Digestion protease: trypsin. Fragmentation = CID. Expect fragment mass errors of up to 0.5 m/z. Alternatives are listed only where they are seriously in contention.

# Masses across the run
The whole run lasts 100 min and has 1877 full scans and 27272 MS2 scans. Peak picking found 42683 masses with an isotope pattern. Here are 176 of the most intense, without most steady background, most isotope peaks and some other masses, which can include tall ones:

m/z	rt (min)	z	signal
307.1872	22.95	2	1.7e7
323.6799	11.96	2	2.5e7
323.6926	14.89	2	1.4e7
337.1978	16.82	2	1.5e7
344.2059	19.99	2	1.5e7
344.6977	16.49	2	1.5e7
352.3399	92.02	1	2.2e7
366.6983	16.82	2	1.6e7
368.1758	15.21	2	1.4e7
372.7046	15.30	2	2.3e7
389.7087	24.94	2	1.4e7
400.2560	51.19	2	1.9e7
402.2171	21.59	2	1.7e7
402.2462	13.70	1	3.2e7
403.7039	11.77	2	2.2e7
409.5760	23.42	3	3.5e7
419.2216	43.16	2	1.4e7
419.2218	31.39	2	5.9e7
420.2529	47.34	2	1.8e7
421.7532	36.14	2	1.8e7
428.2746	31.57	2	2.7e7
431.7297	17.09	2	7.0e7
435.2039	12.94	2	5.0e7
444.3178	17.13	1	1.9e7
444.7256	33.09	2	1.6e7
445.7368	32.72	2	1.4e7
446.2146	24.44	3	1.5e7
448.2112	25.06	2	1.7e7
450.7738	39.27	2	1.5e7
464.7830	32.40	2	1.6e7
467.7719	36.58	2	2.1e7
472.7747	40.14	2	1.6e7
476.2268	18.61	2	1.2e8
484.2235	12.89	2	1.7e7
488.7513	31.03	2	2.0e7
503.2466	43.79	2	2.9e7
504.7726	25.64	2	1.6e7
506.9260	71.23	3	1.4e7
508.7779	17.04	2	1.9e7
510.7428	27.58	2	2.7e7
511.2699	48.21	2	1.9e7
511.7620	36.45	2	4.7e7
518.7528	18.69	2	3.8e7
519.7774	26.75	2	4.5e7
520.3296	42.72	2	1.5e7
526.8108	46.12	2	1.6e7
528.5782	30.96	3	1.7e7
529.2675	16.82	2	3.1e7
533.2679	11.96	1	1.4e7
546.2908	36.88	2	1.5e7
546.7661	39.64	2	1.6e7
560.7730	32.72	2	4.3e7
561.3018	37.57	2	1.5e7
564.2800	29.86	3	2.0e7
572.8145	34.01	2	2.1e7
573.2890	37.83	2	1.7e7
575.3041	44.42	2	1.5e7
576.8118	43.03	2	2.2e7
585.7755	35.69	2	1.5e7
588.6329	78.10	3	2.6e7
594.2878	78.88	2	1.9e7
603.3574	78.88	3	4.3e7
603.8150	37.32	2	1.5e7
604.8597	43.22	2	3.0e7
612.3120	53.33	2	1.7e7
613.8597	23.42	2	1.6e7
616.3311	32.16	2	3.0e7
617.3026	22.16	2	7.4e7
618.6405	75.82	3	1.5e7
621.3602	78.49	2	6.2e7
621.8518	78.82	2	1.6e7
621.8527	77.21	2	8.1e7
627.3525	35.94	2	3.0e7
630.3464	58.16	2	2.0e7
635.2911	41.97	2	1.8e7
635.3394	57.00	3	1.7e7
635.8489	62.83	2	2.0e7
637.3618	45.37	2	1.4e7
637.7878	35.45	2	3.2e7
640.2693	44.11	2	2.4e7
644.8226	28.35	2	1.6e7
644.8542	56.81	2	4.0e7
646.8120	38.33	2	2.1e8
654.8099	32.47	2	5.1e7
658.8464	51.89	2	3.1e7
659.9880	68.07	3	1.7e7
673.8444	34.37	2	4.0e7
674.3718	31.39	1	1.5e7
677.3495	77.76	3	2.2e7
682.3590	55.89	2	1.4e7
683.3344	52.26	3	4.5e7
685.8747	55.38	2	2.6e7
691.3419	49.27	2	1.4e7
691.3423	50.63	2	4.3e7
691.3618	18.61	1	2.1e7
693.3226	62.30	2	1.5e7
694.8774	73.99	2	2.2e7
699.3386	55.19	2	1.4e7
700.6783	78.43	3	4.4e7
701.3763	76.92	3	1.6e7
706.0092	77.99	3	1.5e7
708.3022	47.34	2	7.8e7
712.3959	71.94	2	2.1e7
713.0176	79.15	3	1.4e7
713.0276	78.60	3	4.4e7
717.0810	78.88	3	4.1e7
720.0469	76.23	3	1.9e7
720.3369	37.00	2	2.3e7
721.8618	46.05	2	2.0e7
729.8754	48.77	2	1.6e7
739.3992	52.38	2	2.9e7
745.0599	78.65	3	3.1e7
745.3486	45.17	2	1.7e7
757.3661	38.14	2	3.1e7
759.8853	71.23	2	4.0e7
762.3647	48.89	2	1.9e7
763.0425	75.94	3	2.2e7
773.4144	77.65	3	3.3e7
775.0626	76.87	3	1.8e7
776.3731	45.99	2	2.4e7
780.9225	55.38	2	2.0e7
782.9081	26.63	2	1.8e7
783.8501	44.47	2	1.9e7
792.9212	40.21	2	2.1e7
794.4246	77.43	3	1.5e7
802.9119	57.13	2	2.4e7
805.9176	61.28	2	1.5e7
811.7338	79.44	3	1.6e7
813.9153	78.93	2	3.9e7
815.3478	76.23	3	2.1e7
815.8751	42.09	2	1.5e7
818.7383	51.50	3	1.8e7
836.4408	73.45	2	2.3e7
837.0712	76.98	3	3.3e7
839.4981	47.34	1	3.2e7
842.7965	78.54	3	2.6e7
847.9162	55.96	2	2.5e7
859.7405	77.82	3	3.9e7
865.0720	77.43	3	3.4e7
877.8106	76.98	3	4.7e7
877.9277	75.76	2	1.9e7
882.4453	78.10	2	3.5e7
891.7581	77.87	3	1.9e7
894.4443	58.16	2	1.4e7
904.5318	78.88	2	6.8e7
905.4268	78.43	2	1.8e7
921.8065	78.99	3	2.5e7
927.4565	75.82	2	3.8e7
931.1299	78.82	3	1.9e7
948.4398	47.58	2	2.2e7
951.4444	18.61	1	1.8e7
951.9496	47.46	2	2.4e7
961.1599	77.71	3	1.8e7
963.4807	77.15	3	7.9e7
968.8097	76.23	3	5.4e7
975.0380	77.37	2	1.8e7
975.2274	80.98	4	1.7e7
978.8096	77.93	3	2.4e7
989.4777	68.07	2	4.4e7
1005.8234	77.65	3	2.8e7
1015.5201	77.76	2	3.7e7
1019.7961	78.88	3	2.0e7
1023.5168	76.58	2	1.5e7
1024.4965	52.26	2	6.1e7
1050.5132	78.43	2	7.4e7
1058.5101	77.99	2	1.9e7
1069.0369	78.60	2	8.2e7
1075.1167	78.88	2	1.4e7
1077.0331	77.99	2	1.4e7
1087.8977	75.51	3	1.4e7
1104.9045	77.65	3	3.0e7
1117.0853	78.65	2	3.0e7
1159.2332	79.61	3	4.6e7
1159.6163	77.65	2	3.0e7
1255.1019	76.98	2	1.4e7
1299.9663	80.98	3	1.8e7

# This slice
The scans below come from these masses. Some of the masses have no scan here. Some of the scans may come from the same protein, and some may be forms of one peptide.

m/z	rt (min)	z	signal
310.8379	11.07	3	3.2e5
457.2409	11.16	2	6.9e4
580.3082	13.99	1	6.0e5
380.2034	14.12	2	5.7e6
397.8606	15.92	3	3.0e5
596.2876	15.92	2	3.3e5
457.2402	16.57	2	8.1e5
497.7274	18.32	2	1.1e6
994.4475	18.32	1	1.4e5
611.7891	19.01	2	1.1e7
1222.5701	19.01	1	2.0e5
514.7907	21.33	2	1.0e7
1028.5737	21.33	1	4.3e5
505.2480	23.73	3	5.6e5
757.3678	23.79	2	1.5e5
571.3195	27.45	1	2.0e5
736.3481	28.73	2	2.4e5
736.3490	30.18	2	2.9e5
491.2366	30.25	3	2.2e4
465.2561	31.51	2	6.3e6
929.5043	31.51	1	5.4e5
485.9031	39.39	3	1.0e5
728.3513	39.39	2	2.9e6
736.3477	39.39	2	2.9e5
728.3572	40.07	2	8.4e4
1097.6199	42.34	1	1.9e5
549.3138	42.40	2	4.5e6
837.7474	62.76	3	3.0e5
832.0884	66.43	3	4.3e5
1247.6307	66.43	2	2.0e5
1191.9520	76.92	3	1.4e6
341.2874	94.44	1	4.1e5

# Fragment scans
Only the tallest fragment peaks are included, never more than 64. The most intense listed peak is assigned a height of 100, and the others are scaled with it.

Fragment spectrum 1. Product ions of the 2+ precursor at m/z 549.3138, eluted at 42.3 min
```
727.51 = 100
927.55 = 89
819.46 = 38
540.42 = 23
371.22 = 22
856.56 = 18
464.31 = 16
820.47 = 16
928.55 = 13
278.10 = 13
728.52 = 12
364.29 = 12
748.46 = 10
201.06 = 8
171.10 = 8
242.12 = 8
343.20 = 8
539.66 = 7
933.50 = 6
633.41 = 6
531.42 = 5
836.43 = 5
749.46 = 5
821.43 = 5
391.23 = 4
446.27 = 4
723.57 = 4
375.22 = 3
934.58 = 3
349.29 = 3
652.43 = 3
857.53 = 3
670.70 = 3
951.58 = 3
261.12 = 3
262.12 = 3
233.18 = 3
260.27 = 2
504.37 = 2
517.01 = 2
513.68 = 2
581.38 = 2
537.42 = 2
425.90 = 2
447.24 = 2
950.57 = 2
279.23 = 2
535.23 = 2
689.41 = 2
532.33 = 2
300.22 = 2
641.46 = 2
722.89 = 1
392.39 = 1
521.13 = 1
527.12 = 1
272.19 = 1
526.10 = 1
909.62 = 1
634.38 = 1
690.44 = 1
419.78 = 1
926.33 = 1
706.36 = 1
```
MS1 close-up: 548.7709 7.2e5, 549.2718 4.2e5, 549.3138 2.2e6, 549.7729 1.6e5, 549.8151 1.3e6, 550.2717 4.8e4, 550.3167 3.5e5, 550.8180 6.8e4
Sequence: AVAEPLAAIDK
Est. probability: 0.99
Competing matches: none found
Protein: Flotillin (SAMN02745229_00320, A0A1M5QHN4, Butyrivibrio fibrisolvens)
Marked peaks: y7 = 727.51, y9 = 927.55, prec-18^2+ = 540.42, b4 = 371.22, y8 = 856.56, y9^2+ = 464.31, y9 iso1 = 928.55, y7 iso1 = 728.52, y7^2+ = 364.29, b2 = 171.10, b3 = 242.12, a4 = 343.20, b10-18 = 933.50, b9 = 836.43, y4 = 446.27, b8 = 723.57, y3 = 375.22, b10-18 iso1 = 934.58, b7 = 652.43, y8 iso1 = 857.53, b10 = 951.58, y2 = 262.12, b6 = 581.38

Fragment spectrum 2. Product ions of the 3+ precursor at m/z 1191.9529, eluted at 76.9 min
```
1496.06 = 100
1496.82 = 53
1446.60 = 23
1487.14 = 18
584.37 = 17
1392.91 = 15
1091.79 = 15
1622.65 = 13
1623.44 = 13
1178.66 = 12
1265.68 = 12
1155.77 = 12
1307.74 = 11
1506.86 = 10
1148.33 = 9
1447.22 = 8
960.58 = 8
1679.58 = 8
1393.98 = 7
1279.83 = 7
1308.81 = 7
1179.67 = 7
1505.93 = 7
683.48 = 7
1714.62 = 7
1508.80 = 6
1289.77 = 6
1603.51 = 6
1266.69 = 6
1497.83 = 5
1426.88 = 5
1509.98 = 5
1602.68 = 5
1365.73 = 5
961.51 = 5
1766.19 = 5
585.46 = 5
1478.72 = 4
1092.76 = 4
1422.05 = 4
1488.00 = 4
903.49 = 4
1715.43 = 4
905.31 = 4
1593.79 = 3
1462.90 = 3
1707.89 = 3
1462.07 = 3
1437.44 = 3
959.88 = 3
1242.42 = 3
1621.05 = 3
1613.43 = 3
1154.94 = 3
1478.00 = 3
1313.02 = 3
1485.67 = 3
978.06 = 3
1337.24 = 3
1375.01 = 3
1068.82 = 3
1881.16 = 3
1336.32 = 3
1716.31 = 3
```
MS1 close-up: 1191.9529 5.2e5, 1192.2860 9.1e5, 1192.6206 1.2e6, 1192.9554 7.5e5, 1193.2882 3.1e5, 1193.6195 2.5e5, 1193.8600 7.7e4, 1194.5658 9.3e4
Sequence: AVAEPLAAIDKVTIIDSGN[+0.9840]GESGVSSMGGYVPGVLAK
Est. probability: 0.85
Competing matches: none found
Protein: Flotillin (SAMN02745229_00320, A0A1M5QHN4, Butyrivibrio fibrisolvens)
Marked peaks: b31^2+ = 1496.06, b30^2+ = 1446.60, b31-18^2+ or b31-17^2+ = 1487.14, y6 = 584.37, b14 = 1392.91, y23^2+ = 1091.79, b34^2+ = 1622.65, y12 or b12 = 1178.66, y13 = 1265.68, b27^2+ = 1307.74, y24^2+ = 1148.33, y10 = 960.58, b14 iso1 = 1393.98, b13 = 1279.83, b15 = 1505.93, y7 = 683.48, b36^2+ = 1714.62, y16 = 1508.80, y13 iso1 = 1266.69, y16 iso1 = 1509.98, y10 iso1 = 961.51, y6 iso1 = 585.46, y9 = 903.49, b17 = 1707.89, b16 = 1621.05, b34-18^2+ = 1613.43, b28^2+ = 1336.32

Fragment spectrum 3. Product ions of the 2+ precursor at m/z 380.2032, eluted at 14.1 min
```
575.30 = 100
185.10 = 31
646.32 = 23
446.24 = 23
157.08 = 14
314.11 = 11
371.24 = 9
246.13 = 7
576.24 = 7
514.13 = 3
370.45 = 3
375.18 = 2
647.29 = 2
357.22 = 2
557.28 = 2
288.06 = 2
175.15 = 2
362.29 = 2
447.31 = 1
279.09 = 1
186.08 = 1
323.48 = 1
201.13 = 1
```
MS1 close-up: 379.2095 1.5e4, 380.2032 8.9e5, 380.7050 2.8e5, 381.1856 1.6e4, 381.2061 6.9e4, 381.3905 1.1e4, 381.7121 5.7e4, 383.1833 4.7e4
Sequence: IAEAEAR
Est. probability: 0.95
Competing matches: none found
Protein: Flotillin (SAMN02745229_00320, A0A1M5QHN4, Butyrivibrio fibrisolvens)
Marked peaks: y5 = 575.30, b2 = 185.10, y6 = 646.32, y4 = 446.24, a2 or y1-18 = 157.08, b3 = 314.11, prec-18^2+ = 371.24, y2 = 246.13, y5 iso1 = 576.24, b5 = 514.13, y3 = 375.18, y6 iso1 = 647.29, y1 = 175.15, y4 iso1 = 447.31

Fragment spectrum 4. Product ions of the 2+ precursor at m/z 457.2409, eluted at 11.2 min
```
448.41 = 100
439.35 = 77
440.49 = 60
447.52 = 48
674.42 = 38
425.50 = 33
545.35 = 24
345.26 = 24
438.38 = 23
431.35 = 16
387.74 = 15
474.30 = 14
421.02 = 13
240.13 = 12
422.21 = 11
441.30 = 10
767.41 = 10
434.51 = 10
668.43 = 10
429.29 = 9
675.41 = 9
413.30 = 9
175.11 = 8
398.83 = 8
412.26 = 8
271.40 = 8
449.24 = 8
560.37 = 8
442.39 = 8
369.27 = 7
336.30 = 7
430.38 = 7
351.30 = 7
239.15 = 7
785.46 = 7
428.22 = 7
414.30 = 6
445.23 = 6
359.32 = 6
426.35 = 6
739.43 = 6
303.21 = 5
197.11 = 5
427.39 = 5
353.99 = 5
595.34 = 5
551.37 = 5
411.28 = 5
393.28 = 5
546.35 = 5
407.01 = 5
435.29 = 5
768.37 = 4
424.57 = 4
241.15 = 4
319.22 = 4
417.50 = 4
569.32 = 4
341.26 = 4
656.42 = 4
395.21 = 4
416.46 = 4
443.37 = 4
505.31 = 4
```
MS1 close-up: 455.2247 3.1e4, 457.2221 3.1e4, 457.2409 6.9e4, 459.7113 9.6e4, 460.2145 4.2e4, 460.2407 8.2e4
Sequence: [-17.0265]-QKEAEAVR
Est. probability: 0.99
Competing matches: none found
Protein: Flotillin (SAMN02745229_00320, A0A1M5QHN4, Butyrivibrio fibrisolvens)
Marked peaks: prec-18^2+ = 448.41, y6 = 674.42, y5 = 545.35, y3 = 345.26, y4 = 474.30, b2 = 240.13, y6 iso1 = 675.41, y1 = 175.11, a4 = 412.26, b3 = 369.27, y7-17 = 785.46, b7 = 739.43, b5-18 = 551.37, y5 iso1 = 546.35, b5 = 569.32, a3 = 341.26, y6-18 = 656.42

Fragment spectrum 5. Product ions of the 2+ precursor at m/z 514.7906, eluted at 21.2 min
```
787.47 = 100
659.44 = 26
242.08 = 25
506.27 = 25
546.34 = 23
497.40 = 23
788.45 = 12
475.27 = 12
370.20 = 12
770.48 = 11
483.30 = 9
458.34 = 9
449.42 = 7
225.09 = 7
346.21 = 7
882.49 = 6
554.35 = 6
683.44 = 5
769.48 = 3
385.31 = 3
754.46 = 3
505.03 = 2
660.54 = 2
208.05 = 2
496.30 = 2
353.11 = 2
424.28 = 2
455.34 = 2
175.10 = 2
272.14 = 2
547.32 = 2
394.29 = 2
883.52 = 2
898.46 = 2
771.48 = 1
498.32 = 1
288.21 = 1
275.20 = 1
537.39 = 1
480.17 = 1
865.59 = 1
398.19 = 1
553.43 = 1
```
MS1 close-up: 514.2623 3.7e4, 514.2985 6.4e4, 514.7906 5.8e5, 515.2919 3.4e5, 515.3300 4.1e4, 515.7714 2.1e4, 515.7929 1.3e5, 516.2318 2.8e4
Sequence: LQQLAEAQK
Est. probability: 0.99
Competing matches: none found
Protein: Flotillin (SAMN02745229_00320, A0A1M5QHN4, Butyrivibrio fibrisolvens)
Marked peaks: y7 = 787.47, y6 = 659.44, b2 = 242.08, y5 = 546.34, y7 iso1 = 788.45, y4 = 475.27, b3 = 370.20, y7-17 = 770.48, b4 = 483.30, y8^2+ or y4-17 = 458.34, y8-18^2+ = 449.42, b2-17 = 225.09, y3 = 346.21, b8 = 882.49, b5 = 554.35, b6 = 683.44, y7-18 = 769.48, y7-18^2+ = 385.31, b7 = 754.46, y6 iso1 = 660.54, b3-17 = 353.11, y5 iso1 = 547.32, b8 iso1 = 883.52, y7-17 iso1 = 771.48, y2 = 275.20

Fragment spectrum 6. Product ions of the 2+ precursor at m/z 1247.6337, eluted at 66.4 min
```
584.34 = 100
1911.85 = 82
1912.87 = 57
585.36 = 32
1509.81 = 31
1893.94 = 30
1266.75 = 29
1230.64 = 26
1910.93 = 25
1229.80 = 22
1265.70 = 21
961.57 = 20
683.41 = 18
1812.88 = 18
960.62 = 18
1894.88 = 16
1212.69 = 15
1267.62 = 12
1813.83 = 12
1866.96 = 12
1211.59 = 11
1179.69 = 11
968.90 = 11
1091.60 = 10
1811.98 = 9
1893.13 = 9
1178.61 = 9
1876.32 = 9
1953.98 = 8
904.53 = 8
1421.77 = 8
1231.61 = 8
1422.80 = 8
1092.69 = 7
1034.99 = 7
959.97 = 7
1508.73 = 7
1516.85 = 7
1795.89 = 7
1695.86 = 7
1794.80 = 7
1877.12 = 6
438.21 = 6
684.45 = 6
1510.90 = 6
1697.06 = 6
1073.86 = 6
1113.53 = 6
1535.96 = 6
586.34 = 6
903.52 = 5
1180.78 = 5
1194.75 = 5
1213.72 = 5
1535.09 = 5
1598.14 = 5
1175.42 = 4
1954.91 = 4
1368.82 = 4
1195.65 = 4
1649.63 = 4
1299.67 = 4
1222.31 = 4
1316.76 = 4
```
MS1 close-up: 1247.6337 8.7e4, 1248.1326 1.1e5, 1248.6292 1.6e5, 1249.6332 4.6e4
Against scan 2, the neutral mass is about 1079.58 Da lighter. Shared peaks include that scan's y6, y7, y9, y10, y13 and y16.
Sequence: VTIIDSGNGESGVSSMGGYVPGVLAK
Est. probability: 0.90
Competing matches: none found
Protein: Flotillin (SAMN02745229_00320, A0A1M5QHN4, Butyrivibrio fibrisolvens)
Marked peaks: y6 = 584.34, y6 iso1 = 585.36, b20-17 = 1893.94, b20 = 1910.93, b13 = 1229.80, y13 = 1265.70, y7 = 683.41, y10 = 960.62, b20-17 iso1 = 1894.88, b13-17 = 1212.69, b13-18 = 1211.59, y11 = 1091.60, b19 = 1811.98, y12 = 1178.61, y15 = 1421.77, y15 iso1 = 1422.80, y11 iso1 = 1092.69, y16 = 1508.73, b16-18 = 1516.85, b19-17 iso1 = 1795.89, b19-17 = 1794.80, y7 iso1 = 684.45, b12-17 = 1113.53, y9 = 903.52, b13-17 iso1 = 1213.72, b14-17 = 1299.67, b14 = 1316.76

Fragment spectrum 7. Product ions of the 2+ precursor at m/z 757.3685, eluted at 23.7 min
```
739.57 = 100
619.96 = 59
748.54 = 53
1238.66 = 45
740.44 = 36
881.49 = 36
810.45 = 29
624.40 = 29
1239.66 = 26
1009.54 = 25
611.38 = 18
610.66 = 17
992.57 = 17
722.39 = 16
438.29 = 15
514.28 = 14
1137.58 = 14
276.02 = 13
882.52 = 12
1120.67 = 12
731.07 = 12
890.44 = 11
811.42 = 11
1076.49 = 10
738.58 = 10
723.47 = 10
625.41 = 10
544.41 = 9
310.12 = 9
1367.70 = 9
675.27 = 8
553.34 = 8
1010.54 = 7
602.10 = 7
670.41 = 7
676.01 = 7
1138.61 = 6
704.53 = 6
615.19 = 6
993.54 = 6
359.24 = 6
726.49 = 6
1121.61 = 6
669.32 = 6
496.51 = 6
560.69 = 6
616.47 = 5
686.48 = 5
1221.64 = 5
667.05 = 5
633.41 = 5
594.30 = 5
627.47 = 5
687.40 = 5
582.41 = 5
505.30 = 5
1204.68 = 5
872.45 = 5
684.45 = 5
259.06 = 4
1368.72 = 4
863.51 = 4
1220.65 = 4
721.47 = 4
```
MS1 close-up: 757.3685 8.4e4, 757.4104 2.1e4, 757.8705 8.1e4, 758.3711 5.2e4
Sequence: FQTQQAADADKYK
Est. probability: 0.99
Competing matches: none found
Protein: Flotillin (SAMN02745229_00320, A0A1M5QHN4, Butyrivibrio fibrisolvens)
Marked peaks: y6 = 739.57, y11^2+ = 619.96, prec-18^2+ = 748.54, y11 = 1238.66, y6 iso1 = 740.44, y8 = 881.49, y7 = 810.45, y5 = 624.40, y11 iso1 = 1239.66, y9 = 1009.54, y9-17 = 992.57, y6-17 = 722.39, y3 = 438.29, y10 = 1137.58, y8 iso1 = 882.52, b8 = 890.44, y7 iso1 = 811.42, b10 = 1076.49, y5 iso1 = 625.41, y2 = 310.12, b12 = 1367.70, y4 = 553.34, y9 iso1 = 1010.54, y10 iso1 = 1138.61, b6 = 704.53, b5-18 = 615.19, y9-17 iso1 = 993.54, b3-18 = 359.24, b5-17 = 616.47, b6-18 = 686.48, y11-17 = 1221.64, b5 = 633.41, b4 = 505.30, b11 = 1204.68, b8-18 = 872.45, b2-17 = 259.06, b12 iso1 = 1368.72, y8-18 = 863.51, y11-18 = 1220.65, y6-18 = 721.47

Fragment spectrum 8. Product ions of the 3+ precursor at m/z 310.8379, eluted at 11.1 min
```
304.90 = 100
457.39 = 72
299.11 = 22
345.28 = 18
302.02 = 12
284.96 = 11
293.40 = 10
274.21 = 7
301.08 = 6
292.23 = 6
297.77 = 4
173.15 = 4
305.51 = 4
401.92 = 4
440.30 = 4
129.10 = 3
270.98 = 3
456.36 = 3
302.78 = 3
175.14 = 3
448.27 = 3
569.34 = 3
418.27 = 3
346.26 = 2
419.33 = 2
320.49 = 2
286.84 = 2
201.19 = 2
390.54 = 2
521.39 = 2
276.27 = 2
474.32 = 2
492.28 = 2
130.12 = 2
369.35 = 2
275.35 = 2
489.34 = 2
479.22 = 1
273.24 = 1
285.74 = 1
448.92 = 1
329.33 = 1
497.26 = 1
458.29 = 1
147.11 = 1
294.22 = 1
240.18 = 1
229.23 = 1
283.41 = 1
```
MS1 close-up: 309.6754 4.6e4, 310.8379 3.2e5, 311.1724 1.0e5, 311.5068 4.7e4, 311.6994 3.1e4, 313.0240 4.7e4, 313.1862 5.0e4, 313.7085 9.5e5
Sequence: QKEAEAVR
Est. probability: 0.99
Competing matches: none found
Protein: Flotillin (SAMN02745229_00320, A0A1M5QHN4, Butyrivibrio fibrisolvens)
Marked peaks: prec-18^3+ = 304.90, b4 = 457.39, y3 = 345.28, b5-18^2+ = 284.96, b5^2+ = 293.40, y2 = 274.21, y7^2+ = 401.92, y1 = 175.14, b4 iso1 = 458.29

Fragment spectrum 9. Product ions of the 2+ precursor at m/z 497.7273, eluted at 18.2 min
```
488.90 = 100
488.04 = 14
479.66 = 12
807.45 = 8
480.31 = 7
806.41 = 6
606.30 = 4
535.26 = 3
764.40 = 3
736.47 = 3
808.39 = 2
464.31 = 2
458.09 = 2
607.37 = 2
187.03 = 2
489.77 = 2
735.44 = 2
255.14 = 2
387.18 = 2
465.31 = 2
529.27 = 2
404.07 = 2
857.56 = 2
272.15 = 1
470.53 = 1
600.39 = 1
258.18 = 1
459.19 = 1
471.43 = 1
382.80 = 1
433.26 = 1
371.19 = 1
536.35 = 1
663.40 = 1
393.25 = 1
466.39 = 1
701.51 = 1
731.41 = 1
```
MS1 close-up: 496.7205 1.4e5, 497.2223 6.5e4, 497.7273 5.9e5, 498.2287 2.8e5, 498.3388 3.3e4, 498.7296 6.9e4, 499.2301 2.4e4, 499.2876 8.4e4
Sequence: GEAEAAAMDK as its M+2 isotope
Est. probability: 0.90
Competing matches: none found
Protein: Flotillin (SAMN02745229_00320, A0A1M5QHN4, Butyrivibrio fibrisolvens)
Marked peaks: prec-18^2+ = 488.04, y8 = 806.41, y6 = 606.30, y5 = 535.26, y4 = 464.31, b5 = 458.09, b2 = 187.03, y5 iso1 = 536.35

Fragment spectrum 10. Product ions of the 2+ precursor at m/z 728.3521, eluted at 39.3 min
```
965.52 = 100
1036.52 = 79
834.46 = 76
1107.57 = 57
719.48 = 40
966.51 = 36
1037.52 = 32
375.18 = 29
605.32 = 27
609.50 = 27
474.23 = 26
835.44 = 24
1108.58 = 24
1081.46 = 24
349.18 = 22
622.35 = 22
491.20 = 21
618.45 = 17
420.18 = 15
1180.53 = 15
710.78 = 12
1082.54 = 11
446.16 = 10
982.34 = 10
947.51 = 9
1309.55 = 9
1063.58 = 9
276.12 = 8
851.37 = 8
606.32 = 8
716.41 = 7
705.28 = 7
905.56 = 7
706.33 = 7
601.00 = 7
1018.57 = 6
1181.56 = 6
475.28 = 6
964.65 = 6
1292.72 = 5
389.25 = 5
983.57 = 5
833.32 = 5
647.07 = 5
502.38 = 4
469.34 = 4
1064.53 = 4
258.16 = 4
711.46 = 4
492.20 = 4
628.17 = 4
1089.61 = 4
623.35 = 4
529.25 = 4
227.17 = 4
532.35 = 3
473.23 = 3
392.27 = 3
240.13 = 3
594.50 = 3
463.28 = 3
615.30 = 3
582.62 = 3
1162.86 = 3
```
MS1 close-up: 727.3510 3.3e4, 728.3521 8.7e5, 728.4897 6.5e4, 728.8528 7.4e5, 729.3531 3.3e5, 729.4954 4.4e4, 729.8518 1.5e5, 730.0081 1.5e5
Sequence: YGQAAMTQMVVEK
Est. probability: 0.99
Competing matches: none found
Protein: Flotillin (SAMN02745229_00320, A0A1M5QHN4, Butyrivibrio fibrisolvens)
Marked peaks: y8 = 965.52, y9 = 1036.52, y7 = 834.46, y10 = 1107.57, prec-18^2+ = 719.48, y8 iso1 = 966.51, y9 iso1 = 1037.52, y3 = 375.18, y5 = 605.32, y11-18^2+ = 609.50, y4 or b5-17 = 474.23, y7 iso1 = 835.44, y10 iso1 = 1108.58, b10 = 1081.46, b3 = 349.18, b6 = 622.35, b5 = 491.20, y11^2+ = 618.45, b4 = 420.18, b11 = 1180.53, b10 iso1 = 1082.54, b9 = 982.34, y8-18 = 947.51, b12 = 1309.55, b10-18 = 1063.58, y2 = 276.12, b8 = 851.37, y5 iso1 = 606.32, y6-17 = 716.41, b7-18 = 705.28, y9-18 = 1018.57, b11 iso1 = 1181.56, y12 = 1292.72, b8-18 = 833.32, y2-18 = 258.16, b5 iso1 = 492.20, y10-18 = 1089.61, b6 iso1 = 623.35, b5-18 = 473.23, a4 = 392.27, a5 = 463.28

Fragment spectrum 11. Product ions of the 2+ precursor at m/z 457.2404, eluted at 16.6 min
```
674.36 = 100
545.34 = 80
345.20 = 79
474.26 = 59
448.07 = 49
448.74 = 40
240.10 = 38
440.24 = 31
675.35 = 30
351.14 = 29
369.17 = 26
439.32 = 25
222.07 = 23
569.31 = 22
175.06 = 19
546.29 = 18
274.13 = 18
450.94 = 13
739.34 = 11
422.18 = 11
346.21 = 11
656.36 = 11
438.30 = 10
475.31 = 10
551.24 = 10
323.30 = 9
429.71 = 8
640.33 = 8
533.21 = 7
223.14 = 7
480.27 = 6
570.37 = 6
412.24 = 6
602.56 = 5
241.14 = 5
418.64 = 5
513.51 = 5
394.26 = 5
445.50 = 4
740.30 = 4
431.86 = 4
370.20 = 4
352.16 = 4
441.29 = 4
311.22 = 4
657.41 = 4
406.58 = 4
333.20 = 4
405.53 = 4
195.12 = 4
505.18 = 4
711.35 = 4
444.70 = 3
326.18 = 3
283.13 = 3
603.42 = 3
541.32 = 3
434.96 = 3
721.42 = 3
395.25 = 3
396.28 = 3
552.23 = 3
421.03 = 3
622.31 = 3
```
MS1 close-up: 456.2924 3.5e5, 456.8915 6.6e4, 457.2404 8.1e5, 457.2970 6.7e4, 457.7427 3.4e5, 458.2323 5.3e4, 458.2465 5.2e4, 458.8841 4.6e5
The same precursor as scan 4, but 5 min later. The peaks in common include that scan's b3, b5, b7, y1, y3, y4, y5 and y6.
Sequence: [-17.0265]-QKEAEAVR
Est. probability: 0.99
Competing matches: none found
Protein: Flotillin (SAMN02745229_00320, A0A1M5QHN4, Butyrivibrio fibrisolvens)
Marked peaks: y6 = 674.36, y5 = 545.34, y3 = 345.20, y4 = 474.26, prec-18^2+ = 448.07, b2 = 240.10, b4 = 440.24, y6 iso1 = 675.35, b3-18 = 351.14, b3 = 369.17, b2-18 = 222.07, b5 = 569.31, y1 = 175.06, y5 iso1 = 546.29, y2 = 274.13, b7 = 739.34, b4-18 = 422.18, y6-18 = 656.36, y4 iso1 = 475.31, b5-18 = 551.24, b6 = 640.33, b5 iso1 = 570.37, a4 = 412.24, b7 iso1 = 740.30, b3 iso1 = 370.20, b4 iso1 = 441.29, a7 = 711.35, b7-18 = 721.42, b6-18 = 622.31

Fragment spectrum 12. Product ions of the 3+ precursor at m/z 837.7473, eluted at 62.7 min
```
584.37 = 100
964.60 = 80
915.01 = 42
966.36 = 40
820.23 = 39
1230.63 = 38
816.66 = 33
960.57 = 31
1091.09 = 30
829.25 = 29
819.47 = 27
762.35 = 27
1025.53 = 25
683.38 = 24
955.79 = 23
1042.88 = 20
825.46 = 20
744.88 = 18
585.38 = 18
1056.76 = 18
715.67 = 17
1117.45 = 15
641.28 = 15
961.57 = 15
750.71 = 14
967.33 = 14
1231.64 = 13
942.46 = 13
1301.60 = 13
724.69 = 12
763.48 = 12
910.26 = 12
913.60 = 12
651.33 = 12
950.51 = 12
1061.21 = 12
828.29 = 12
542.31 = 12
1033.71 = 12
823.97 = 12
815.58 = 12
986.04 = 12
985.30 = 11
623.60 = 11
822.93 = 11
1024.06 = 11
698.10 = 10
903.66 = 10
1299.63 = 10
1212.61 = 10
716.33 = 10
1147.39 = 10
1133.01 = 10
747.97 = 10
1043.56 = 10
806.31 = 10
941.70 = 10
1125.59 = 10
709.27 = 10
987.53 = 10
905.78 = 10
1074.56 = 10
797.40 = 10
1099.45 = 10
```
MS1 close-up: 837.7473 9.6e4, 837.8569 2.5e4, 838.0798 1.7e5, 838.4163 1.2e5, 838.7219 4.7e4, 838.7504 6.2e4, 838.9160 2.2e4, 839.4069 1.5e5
Against scan 6, this peptide measures about 16.97 Da heavier. Recurring here: scan 6's y6, y7, y9 and y10.
Sequence: VTIIDSGN[+0.9840]GESGVSSM[+15.9949]GGYVPGVLAK
Est. probability: 0.80
Competing matches: none found
Protein: Flotillin (SAMN02745229_00320, A0A1M5QHN4, Butyrivibrio fibrisolvens), if the peptide is right
Marked peaks: y6 = 584.37, b20^2+ = 964.60, b19^2+ = 915.01, b13 = 1230.63, y10 = 960.57, b23^2+ = 1091.09, y7 = 683.38, y22^2+ = 1042.88, y6 iso1 = 585.38, y13^2+ = 641.28, y10 iso1 = 961.57, b13 iso1 = 1231.64, y19^2+ = 913.60, b5 = 542.31, y9 = 903.66, b10 = 987.53, b11 = 1074.56, y23^2+ = 1099.45

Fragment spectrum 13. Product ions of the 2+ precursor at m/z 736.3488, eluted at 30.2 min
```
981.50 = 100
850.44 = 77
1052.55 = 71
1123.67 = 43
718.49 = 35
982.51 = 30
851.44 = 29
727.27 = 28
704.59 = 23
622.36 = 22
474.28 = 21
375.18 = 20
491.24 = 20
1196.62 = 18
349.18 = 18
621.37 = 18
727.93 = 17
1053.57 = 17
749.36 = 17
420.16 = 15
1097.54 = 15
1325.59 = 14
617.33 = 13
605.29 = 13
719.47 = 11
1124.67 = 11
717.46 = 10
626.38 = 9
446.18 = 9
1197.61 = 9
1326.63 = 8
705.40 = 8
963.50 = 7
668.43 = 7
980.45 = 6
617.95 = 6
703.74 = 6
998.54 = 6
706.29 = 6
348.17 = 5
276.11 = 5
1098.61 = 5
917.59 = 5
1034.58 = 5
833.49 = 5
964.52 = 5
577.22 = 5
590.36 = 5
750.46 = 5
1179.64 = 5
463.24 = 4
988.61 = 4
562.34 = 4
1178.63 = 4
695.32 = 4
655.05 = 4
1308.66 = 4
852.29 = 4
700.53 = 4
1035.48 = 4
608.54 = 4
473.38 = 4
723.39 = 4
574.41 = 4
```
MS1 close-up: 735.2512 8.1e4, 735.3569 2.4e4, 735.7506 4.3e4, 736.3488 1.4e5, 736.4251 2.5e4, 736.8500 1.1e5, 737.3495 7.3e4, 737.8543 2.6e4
Compared with scan 10, the neutral mass is about 15.99 Da heavier. Shared peaks include that scan's b3, b4, b5, b6, b8 and y2. Moved by the same mass: that scan's b9 to 998.54, b10 to 1097.54, b11 to 1196.62, b12 to 1325.59, y5 to 621.37.
Sequence: YGQAAMTQM[+15.9949]VVEK
Est. probability: 0.99
Competing matches: none found
Protein: Flotillin (SAMN02745229_00320, A0A1M5QHN4, Butyrivibrio fibrisolvens)
Marked peaks: y8 = 981.50, y7 = 850.44, y9 = 1052.55, y10 = 1123.67, y8 iso1 = 982.51, b8 = 851.44, prec-18^2+ = 727.27, b6 = 622.36, y4 = 474.28, y3 or y6^2+ = 375.18, b5 = 491.24, b11 = 1196.62, b3 = 349.18, y5 = 621.37, y9 iso1 = 1053.57, y6 = 749.36, b4 = 420.16, b10 = 1097.54, b12 = 1325.59, y11-18^2+ = 617.33, b6-17 = 605.29, y10 iso1 = 1124.67, y11^2+ = 626.38, b11 iso1 = 1197.61, b12 iso1 = 1326.63, y8-18 = 963.50, b9-18 = 980.45, b9 = 998.54, y2 = 276.11, b10 iso1 = 1098.61, y9-18 = 1034.58, y6 iso1 = 750.46, b11-17 = 1179.64, a5 = 463.24, y10^2+ = 562.34, b11-18 = 1178.63, a7 = 695.32, y12^2+ = 655.05, b8 iso1 = 852.29, b5-18 = 473.38, b7 = 723.39

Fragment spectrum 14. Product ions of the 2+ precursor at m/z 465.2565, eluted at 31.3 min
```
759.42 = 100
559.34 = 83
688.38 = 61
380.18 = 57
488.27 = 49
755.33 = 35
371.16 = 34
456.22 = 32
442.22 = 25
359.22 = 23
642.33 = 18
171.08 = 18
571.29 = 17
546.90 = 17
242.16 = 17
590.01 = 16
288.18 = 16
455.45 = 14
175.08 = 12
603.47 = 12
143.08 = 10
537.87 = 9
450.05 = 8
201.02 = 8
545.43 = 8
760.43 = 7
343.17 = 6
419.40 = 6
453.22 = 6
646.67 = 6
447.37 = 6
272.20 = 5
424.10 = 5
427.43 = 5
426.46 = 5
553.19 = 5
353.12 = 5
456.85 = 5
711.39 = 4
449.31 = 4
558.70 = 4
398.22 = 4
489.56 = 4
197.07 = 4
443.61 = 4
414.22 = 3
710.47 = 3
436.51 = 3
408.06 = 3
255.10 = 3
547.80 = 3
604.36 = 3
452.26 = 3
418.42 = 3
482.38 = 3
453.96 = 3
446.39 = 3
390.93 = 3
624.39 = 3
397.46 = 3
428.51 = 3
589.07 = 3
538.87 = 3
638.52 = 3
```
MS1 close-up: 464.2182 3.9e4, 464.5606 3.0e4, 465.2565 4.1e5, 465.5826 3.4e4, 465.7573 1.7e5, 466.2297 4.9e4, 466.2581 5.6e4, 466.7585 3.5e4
Sequence: GLAEAEAIR
Est. probability: 0.99
Competing matches: none found
Protein: Flotillin (SAMN02745229_00320, A0A1M5QHN4, Butyrivibrio fibrisolvens)
Marked peaks: y7 = 759.42, y5 = 559.34, y6 = 688.38, y7^2+ = 380.18, y4 = 488.27, b8 = 755.33, b4 = 371.16, prec-18^2+ = 456.22, b5 = 442.22, y3 = 359.22, b7 = 642.33, b2 = 171.08, b6 = 571.29, b3 = 242.16, y2 = 288.18, y1 = 175.08, a2 = 143.08, y7 iso1 = 760.43, a4 = 343.17, b6-18 = 553.19, b4-18 = 353.12, a5 = 414.22

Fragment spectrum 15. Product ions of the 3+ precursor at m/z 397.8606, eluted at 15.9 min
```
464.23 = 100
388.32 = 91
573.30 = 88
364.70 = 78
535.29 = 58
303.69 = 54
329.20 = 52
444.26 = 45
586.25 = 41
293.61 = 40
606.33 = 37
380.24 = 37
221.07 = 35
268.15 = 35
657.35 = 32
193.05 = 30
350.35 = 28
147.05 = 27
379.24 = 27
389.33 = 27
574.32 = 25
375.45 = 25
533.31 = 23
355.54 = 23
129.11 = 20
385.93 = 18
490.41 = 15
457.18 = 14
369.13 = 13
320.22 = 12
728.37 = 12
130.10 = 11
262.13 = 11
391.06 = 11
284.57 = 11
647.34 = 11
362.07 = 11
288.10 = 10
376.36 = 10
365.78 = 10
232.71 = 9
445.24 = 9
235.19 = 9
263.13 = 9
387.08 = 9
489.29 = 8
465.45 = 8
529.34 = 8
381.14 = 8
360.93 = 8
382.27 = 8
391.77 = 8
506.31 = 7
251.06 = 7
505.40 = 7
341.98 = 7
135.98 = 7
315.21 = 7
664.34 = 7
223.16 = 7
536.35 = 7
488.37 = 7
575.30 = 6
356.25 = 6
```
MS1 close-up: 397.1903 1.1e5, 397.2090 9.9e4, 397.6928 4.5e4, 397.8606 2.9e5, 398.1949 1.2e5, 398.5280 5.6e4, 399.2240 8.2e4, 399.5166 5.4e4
Sequence: AKGEAEAAAMDK
Est. probability: 0.99
Competing matches: none found
Protein: Flotillin (SAMN02745229_00320, A0A1M5QHN4, Butyrivibrio fibrisolvens)
Marked peaks: y4 = 464.23, b8^2+ = 364.70, y5 = 535.29, y6^2+ = 303.69, b7^2+ = 329.20, b6 = 586.25, b6^2+ = 293.61, y6 = 606.33, y5^2+ = 268.15, b7 = 657.35, y1 = 147.05, y1-18 or b3^2+ = 129.11, b7-18^2+ = 320.22, b8 = 728.37, y2 = 262.13, y4^2+ = 232.71, y5 iso1 = 536.35

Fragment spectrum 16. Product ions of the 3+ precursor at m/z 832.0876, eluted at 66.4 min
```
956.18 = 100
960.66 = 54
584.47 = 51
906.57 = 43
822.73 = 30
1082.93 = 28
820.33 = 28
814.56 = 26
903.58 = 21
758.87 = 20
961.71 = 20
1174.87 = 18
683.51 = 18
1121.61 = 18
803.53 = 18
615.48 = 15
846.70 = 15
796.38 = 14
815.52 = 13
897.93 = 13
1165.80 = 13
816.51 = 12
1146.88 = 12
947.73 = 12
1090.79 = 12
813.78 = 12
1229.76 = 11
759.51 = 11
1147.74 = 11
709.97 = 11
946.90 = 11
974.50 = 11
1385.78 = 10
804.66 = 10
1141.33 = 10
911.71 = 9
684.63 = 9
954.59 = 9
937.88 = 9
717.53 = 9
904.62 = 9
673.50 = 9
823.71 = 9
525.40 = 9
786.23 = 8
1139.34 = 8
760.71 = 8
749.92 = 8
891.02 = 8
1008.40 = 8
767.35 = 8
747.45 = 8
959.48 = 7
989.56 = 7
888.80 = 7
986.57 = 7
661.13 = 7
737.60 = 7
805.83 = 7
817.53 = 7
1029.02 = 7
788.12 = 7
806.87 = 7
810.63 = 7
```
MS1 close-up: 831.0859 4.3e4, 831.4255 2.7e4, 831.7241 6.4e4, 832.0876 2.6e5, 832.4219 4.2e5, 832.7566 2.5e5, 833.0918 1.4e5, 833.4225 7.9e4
The same neutral mass as scan 6, in a different charge state and at about the same time. Shared peaks include that scan's b13, y6, y7, y9 and y10.
Sequence: VTIIDSGNGESGVSSMGGYVPGVLAK
Est. probability: 0.90
Competing matches: none found
Protein: Flotillin (SAMN02745229_00320, A0A1M5QHN4, Butyrivibrio fibrisolvens)
Marked peaks: b20^2+ = 956.18, y10 = 960.66, y6 = 584.47, b19^2+ = 906.57, y9 = 903.58, y10 iso1 = 961.71, b25^2+ = 1174.87, y7 = 683.51, b13^2+ = 615.48, y8 = 846.70, b17^2+ = 796.38, b25-18^2+ = 1165.80, b13 = 1229.76, b15-18 = 1385.78, y7 iso1 = 684.63, y9 iso1 = 904.62, b10 = 986.57, y17-18^2+ = 810.63

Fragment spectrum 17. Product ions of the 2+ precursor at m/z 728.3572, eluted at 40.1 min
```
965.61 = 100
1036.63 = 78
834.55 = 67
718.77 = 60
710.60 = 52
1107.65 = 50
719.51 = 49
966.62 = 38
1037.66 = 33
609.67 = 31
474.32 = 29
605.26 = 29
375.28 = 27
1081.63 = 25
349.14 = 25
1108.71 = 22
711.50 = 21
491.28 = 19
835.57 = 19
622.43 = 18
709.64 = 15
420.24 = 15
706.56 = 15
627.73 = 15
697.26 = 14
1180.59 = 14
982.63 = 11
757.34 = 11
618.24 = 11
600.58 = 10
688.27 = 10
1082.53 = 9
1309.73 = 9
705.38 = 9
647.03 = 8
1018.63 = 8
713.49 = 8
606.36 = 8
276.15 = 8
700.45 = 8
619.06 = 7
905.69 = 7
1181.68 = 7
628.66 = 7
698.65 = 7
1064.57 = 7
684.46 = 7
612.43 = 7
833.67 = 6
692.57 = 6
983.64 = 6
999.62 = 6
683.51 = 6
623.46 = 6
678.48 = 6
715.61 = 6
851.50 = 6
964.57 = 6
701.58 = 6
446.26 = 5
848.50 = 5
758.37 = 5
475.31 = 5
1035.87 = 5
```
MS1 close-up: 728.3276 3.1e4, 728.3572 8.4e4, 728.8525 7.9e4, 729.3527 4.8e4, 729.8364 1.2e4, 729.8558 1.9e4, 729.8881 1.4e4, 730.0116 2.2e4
Same precursor as scan 10. Recurring here: scan 10's b11, b12, y2, y3, y7, y8, y9 and y10.
Sequence: YGQAAMTQMVVEK
Est. probability: 0.90
Competing matches: none found
Protein: Flotillin (SAMN02745229_00320, A0A1M5QHN4, Butyrivibrio fibrisolvens)
Marked peaks: y8 = 965.61, y9 = 1036.63, y7 = 834.55, y10 = 1107.65, prec-18^2+ = 719.51, y8 iso1 = 966.62, y9 iso1 = 1037.66, y4 or b5-17 = 474.32, y5 or b6-17 = 605.26, y3 = 375.28, b10 = 1081.63, b3 = 349.14, y10 iso1 = 1108.71, b5 = 491.28, y7 iso1 = 835.57, b6 = 622.43, b4 = 420.24, b11 = 1180.59, b9 = 982.63, b10 iso1 = 1082.53, b12 = 1309.73, b7-18 = 705.38, y12^2+ = 647.03, y9-18 = 1018.63, y2 = 276.15, b11 iso1 = 1181.68, b10-17 = 1064.57, b9 iso1 = 983.64, b6 iso1 = 623.46, b8 = 851.50, b9-18 = 964.57

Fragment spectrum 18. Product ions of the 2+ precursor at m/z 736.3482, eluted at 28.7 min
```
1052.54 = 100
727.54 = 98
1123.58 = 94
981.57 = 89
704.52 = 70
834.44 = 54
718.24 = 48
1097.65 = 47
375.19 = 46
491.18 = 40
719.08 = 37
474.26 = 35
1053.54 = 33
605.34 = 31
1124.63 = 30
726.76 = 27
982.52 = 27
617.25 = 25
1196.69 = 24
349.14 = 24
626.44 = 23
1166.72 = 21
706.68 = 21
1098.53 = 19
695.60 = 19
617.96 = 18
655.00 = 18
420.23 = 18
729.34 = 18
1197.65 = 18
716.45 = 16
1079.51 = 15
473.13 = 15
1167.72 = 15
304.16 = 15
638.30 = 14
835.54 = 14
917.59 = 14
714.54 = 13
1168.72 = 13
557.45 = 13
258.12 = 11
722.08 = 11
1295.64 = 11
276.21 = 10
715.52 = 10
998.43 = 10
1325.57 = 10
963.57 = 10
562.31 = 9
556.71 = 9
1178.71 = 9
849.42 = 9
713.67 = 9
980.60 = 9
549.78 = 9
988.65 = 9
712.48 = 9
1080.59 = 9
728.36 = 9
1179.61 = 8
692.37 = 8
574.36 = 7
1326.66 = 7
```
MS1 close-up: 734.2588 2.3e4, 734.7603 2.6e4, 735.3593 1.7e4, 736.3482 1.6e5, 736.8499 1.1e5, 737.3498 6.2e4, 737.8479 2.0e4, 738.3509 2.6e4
Same precursor as scan 13, but 2 min earlier. A modification may sit on another residue here, which would move the fragments between the two sites. Recurring here: that scan's y2, y4, y8, y9, y10, y10^2+, y11^2+ and y12^2+.
Sequence: YGQAAM[+15.9949]TQMVVEK
Est. probability: 0.99
Competing matches: none found
Protein: Flotillin (SAMN02745229_00320, A0A1M5QHN4, Butyrivibrio fibrisolvens)
Marked peaks: y9 = 1052.54, prec-18^2+ = 727.54, y10 = 1123.58, y8 = 981.57, y7 = 834.44, y3 = 375.19, b5 = 491.18, y4 = 474.26, y9 iso1 = 1053.54, y5 = 605.34, y10 iso1 = 1124.63, y8 iso1 = 982.52, b11 = 1196.69, b3 = 349.14, y11^2+ = 626.44, y12^2+ = 655.00, b4 = 420.23, b11 iso1 = 1197.65, b10-18 = 1079.51, b5-18 = 473.13, b6 = 638.30, y7 iso1 = 835.54, y2-18 = 258.12, y2 = 276.21, b9 = 998.43, b12 = 1325.57, y10^2+ = 562.31, b8-18 = 849.42, b10-18 iso1 = 1080.59, b12 iso1 = 1326.66

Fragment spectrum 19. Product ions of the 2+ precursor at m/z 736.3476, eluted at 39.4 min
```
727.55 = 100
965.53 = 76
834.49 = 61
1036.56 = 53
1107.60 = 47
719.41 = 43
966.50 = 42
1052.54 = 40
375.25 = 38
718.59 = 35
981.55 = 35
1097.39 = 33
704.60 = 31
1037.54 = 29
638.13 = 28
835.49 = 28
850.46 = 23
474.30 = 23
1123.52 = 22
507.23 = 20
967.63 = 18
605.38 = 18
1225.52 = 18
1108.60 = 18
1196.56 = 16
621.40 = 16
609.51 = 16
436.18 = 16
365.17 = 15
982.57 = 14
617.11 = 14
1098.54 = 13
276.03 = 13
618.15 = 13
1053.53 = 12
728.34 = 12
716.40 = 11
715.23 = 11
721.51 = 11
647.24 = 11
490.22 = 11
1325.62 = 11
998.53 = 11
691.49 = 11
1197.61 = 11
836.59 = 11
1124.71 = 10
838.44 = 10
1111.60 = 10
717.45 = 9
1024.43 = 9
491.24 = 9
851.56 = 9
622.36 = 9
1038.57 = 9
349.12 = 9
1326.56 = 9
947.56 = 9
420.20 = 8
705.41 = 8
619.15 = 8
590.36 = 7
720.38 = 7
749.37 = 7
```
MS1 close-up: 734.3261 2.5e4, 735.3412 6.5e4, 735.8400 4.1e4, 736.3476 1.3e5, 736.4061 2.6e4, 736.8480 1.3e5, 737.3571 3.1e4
Same precursor as scan 18, but 11 min later. Recurring here: that scan's y2, y3, y4, y5, y7, y8, y9 and y10.
Sequence: YGQAAM[+15.9949]TQMVVEK
Est. probability: 0.65
Competing matches: YGQAAMTQM[+15.9949]VVEK (prob. 0.35)
The doubt is over which residue is modified.
Protein: Flotillin (SAMN02745229_00320, A0A1M5QHN4, Butyrivibrio fibrisolvens)
Marked peaks for the first candidate: prec-18^2+ = 727.55, y7 = 834.49, y9 = 1052.54, y3 = 375.25, y8 = 981.55, b10 = 1097.39, y7 iso1 = 835.49, y4 = 474.30, y10 = 1123.52, y5 = 605.38, b11 = 1196.56, y8 iso1 = 982.57, b10 iso1 = 1098.54, y2 = 276.03, y9 iso1 = 1053.53, y6-17 = 716.40, b12 = 1325.62, b9 = 998.53, b11 iso1 = 1197.61, y10 iso1 = 1124.71, b3 = 349.12, b12 iso1 = 1326.56, b4 = 420.20

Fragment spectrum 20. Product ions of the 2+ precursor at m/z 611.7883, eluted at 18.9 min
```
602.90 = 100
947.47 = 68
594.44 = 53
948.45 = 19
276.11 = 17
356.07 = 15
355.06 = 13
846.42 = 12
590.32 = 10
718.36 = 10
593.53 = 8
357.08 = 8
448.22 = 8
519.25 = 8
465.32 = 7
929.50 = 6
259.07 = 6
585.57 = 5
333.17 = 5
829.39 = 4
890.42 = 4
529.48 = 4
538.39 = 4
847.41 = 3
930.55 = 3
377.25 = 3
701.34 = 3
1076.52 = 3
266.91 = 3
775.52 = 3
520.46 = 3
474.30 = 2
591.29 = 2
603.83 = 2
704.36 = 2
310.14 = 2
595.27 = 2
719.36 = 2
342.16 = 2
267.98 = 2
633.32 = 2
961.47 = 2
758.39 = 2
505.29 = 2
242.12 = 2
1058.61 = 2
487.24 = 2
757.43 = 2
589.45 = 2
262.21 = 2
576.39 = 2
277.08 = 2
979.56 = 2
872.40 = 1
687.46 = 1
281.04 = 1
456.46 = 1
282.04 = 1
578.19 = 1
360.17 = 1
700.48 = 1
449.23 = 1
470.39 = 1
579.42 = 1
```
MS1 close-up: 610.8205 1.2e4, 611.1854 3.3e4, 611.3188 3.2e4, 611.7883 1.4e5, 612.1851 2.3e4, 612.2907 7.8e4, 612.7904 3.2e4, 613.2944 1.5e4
Relative to scan 7, this peptide measures about 291.16 Da lighter. Shared peaks include scan 7's b5, b6, b8 and b10. Shifted by that mass: that scan's y4 to 262.21 (y2 here), y5 to 333.17 (y3 here), y6 to 448.22 (y4 here), y7 to 519.25 (y5 here), y8 to 590.32 (y6 here).
Sequence: FQTQQAADADK
Est. probability: 0.99
Competing matches: none found
Protein: Flotillin (SAMN02745229_00320, A0A1M5QHN4, Butyrivibrio fibrisolvens)
Marked peaks: prec-18^2+ = 602.90, y9 = 947.47, y9 iso1 = 948.45, b2 = 276.11, y8 = 846.42, y6 = 590.32, y7 = 718.36, y4 = 448.22, y5 = 519.25, y9-18 = 929.50, b2-17 = 259.07, y3 = 333.17, y8-17 = 829.39, b8 = 890.42, y10^2+ = 538.39, y8 iso1 = 847.41, y9-18 iso1 = 930.55, b3 = 377.25, y7-17 = 701.34, b10 = 1076.52, b7 = 775.52, y9^2+ = 474.30, y6 iso1 = 591.29, b6 = 704.36, y7 iso1 = 719.36, b5 = 633.32, b9 = 961.47, y2 = 262.21, y4 iso1 = 449.23

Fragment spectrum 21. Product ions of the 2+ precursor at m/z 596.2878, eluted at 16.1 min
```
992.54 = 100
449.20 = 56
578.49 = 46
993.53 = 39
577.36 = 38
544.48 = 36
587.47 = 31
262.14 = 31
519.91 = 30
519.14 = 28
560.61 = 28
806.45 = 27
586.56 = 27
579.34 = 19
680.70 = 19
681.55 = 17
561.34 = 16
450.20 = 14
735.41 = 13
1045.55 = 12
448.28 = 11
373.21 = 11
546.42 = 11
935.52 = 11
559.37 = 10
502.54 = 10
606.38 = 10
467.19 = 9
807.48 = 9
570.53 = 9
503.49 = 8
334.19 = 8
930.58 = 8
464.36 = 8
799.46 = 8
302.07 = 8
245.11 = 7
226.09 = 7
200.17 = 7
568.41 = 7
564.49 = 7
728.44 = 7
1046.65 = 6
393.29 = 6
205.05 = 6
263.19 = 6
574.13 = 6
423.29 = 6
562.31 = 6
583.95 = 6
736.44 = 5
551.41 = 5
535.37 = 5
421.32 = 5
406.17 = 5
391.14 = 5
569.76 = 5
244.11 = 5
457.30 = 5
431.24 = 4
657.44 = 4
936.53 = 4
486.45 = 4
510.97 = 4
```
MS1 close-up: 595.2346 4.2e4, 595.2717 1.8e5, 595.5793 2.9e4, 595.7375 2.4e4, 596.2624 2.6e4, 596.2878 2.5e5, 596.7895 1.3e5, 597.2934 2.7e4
Same neutral mass as scan 15, at another charge and at about the same time. Shared peaks include that scan's b7, b8, y2, y4, y5 and y6.
Sequence: AKGEAEAAAMDK
Est. probability: 0.99
Competing matches: none found
Protein: Flotillin (SAMN02745229_00320, A0A1M5QHN4, Butyrivibrio fibrisolvens)
Marked peaks: y10 = 992.54, y10 iso1 = 993.53, prec-18^2+ = 587.47, y2 = 262.14, y8 = 806.45, y7 = 735.41, b11 = 1045.55, y9 = 935.52, y6 = 606.38, y8 iso1 = 807.48, b10 = 930.58, y4 = 464.36, b9 = 799.46, y2-17 = 245.11, b2 = 200.17, b6-18 = 568.41, b8 = 728.44, b11 iso1 = 1046.65, y3 = 393.29, y7 iso1 = 736.44, y5 = 535.37, y2-18 = 244.11, b5 = 457.30, b7 = 657.44, y9 iso1 = 936.53

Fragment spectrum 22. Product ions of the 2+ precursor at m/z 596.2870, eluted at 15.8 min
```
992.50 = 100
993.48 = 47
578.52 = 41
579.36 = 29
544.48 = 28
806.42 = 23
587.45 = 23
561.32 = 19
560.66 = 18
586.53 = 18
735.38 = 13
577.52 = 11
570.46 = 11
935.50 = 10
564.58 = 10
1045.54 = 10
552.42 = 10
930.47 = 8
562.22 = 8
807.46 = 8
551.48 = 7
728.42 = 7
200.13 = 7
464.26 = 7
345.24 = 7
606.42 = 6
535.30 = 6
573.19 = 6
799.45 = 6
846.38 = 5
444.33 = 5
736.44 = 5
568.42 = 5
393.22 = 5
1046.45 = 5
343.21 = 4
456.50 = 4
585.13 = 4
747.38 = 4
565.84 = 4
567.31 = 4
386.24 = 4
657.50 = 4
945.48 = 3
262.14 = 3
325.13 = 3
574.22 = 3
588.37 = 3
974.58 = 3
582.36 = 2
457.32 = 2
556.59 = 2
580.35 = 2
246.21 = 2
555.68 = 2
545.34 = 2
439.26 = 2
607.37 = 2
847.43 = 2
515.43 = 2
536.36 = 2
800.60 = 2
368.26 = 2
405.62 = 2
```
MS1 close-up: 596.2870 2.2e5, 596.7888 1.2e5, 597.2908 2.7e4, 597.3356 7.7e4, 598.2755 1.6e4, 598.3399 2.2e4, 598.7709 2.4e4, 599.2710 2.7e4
Same neutral mass as scan 15, in a different charge state and at about the same time. Shared peaks include that scan's b7, b8, y2, y4, y5 and y6.
Sequence: AKGEAEAAAMDK
Est. probability: 0.99
Competing matches: none found
Protein: Flotillin (SAMN02745229_00320, A0A1M5QHN4, Butyrivibrio fibrisolvens)
Marked peaks: y10 = 992.50, y10 iso1 = 993.48, y8 = 806.42, prec-18^2+ = 587.45, y7 = 735.38, y9 = 935.50, b11 = 1045.54, b10 = 930.47, y8 iso1 = 807.46, b8 = 728.42, b2 = 200.13, y4 = 464.26, y6 = 606.42, y5 = 535.30, b9 = 799.45, y7 iso1 = 736.44, b6-18 = 568.42, y3 = 393.22, b11 iso1 = 1046.45, b4 = 386.24, b7 = 657.50, y2 = 262.14, b5-18 = 439.26, y6 iso1 = 607.37, y5 iso1 = 536.36, b9 iso1 = 800.60

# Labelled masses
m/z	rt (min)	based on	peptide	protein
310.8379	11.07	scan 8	QKEAEAVR	Flotillin (A0A1M5QHN4)
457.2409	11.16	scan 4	[-17.0265]-QKEAEAVR	Flotillin (A0A1M5QHN4)
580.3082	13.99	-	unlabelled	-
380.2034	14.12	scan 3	IAEAEAR	Flotillin (A0A1M5QHN4)
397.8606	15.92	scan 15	AKGEAEAAAMDK	Flotillin (A0A1M5QHN4)
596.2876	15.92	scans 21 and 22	AKGEAEAAAMDK	Flotillin (A0A1M5QHN4)
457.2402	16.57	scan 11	[-17.0265]-QKEAEAVR	Flotillin (A0A1M5QHN4)
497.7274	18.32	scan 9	GEAEAAAMDK as its M+2 isotope	Flotillin (A0A1M5QHN4)
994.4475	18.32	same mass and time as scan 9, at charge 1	GEAEAAAMDK as its M+2 isotope	Flotillin (A0A1M5QHN4)
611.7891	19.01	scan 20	FQTQQAADADK	Flotillin (A0A1M5QHN4)
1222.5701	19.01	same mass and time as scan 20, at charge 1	FQTQQAADADK	Flotillin (A0A1M5QHN4)
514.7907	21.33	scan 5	LQQLAEAQK	Flotillin (A0A1M5QHN4)
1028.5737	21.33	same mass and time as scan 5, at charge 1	LQQLAEAQK	Flotillin (A0A1M5QHN4)
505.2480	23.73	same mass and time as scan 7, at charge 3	FQTQQAADADKYK	Flotillin (A0A1M5QHN4)
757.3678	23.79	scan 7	FQTQQAADADKYK	Flotillin (A0A1M5QHN4)
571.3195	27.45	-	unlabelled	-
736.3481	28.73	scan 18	YGQAAM[+15.9949]TQMVVEK	Flotillin (A0A1M5QHN4)
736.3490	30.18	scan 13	YGQAAMTQM[+15.9949]VVEK	Flotillin (A0A1M5QHN4)
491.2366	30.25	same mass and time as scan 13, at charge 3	YGQAAMTQM[+15.9949]VVEK	Flotillin (A0A1M5QHN4)
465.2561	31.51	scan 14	GLAEAEAIR	Flotillin (A0A1M5QHN4)
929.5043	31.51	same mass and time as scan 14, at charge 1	GLAEAEAIR	Flotillin (A0A1M5QHN4)
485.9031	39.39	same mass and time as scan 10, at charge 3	YGQAAMTQMVVEK	Flotillin (A0A1M5QHN4)
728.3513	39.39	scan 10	YGQAAMTQMVVEK	Flotillin (A0A1M5QHN4)
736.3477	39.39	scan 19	YGQAAM[+15.9949]TQMVVEK (site uncertain)	Flotillin (A0A1M5QHN4)
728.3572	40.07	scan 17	YGQAAMTQMVVEK	Flotillin (A0A1M5QHN4)
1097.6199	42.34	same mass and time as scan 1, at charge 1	AVAEPLAAIDK	Flotillin (A0A1M5QHN4)
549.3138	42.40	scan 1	AVAEPLAAIDK	Flotillin (A0A1M5QHN4)
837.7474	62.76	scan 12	VTIIDSGN[+0.9840]GESGVSSM[+15.9949]GGYVPGVLAK (uncertain)	Flotillin (A0A1M5QHN4), if the peptide is right
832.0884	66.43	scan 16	VTIIDSGNGESGVSSMGGYVPGVLAK	Flotillin (A0A1M5QHN4)
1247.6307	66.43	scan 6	VTIIDSGNGESGVSSMGGYVPGVLAK	Flotillin (A0A1M5QHN4)
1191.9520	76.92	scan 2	AVAEPLAAIDKVTIIDSGN[+0.9840]GESGVSSMGGYVPGVLAK	Flotillin (A0A1M5QHN4)
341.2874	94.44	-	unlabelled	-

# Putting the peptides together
- Scans 1, 2, 3, 4, 5, 6, 7, 8, 9, 10, 11, 13, 14, 15, 16, 17, 18, 19, 20, 21 and 22: 12 peptides of Flotillin (SAMN02745229_00320, A0A1M5QHN4, Butyrivibrio fibrisolvens). These scans cover residues 316-337, 339-345, 350-357, 371-391, 399-411 and 418-454 of its 499 residues. Scan 12 may belong here too.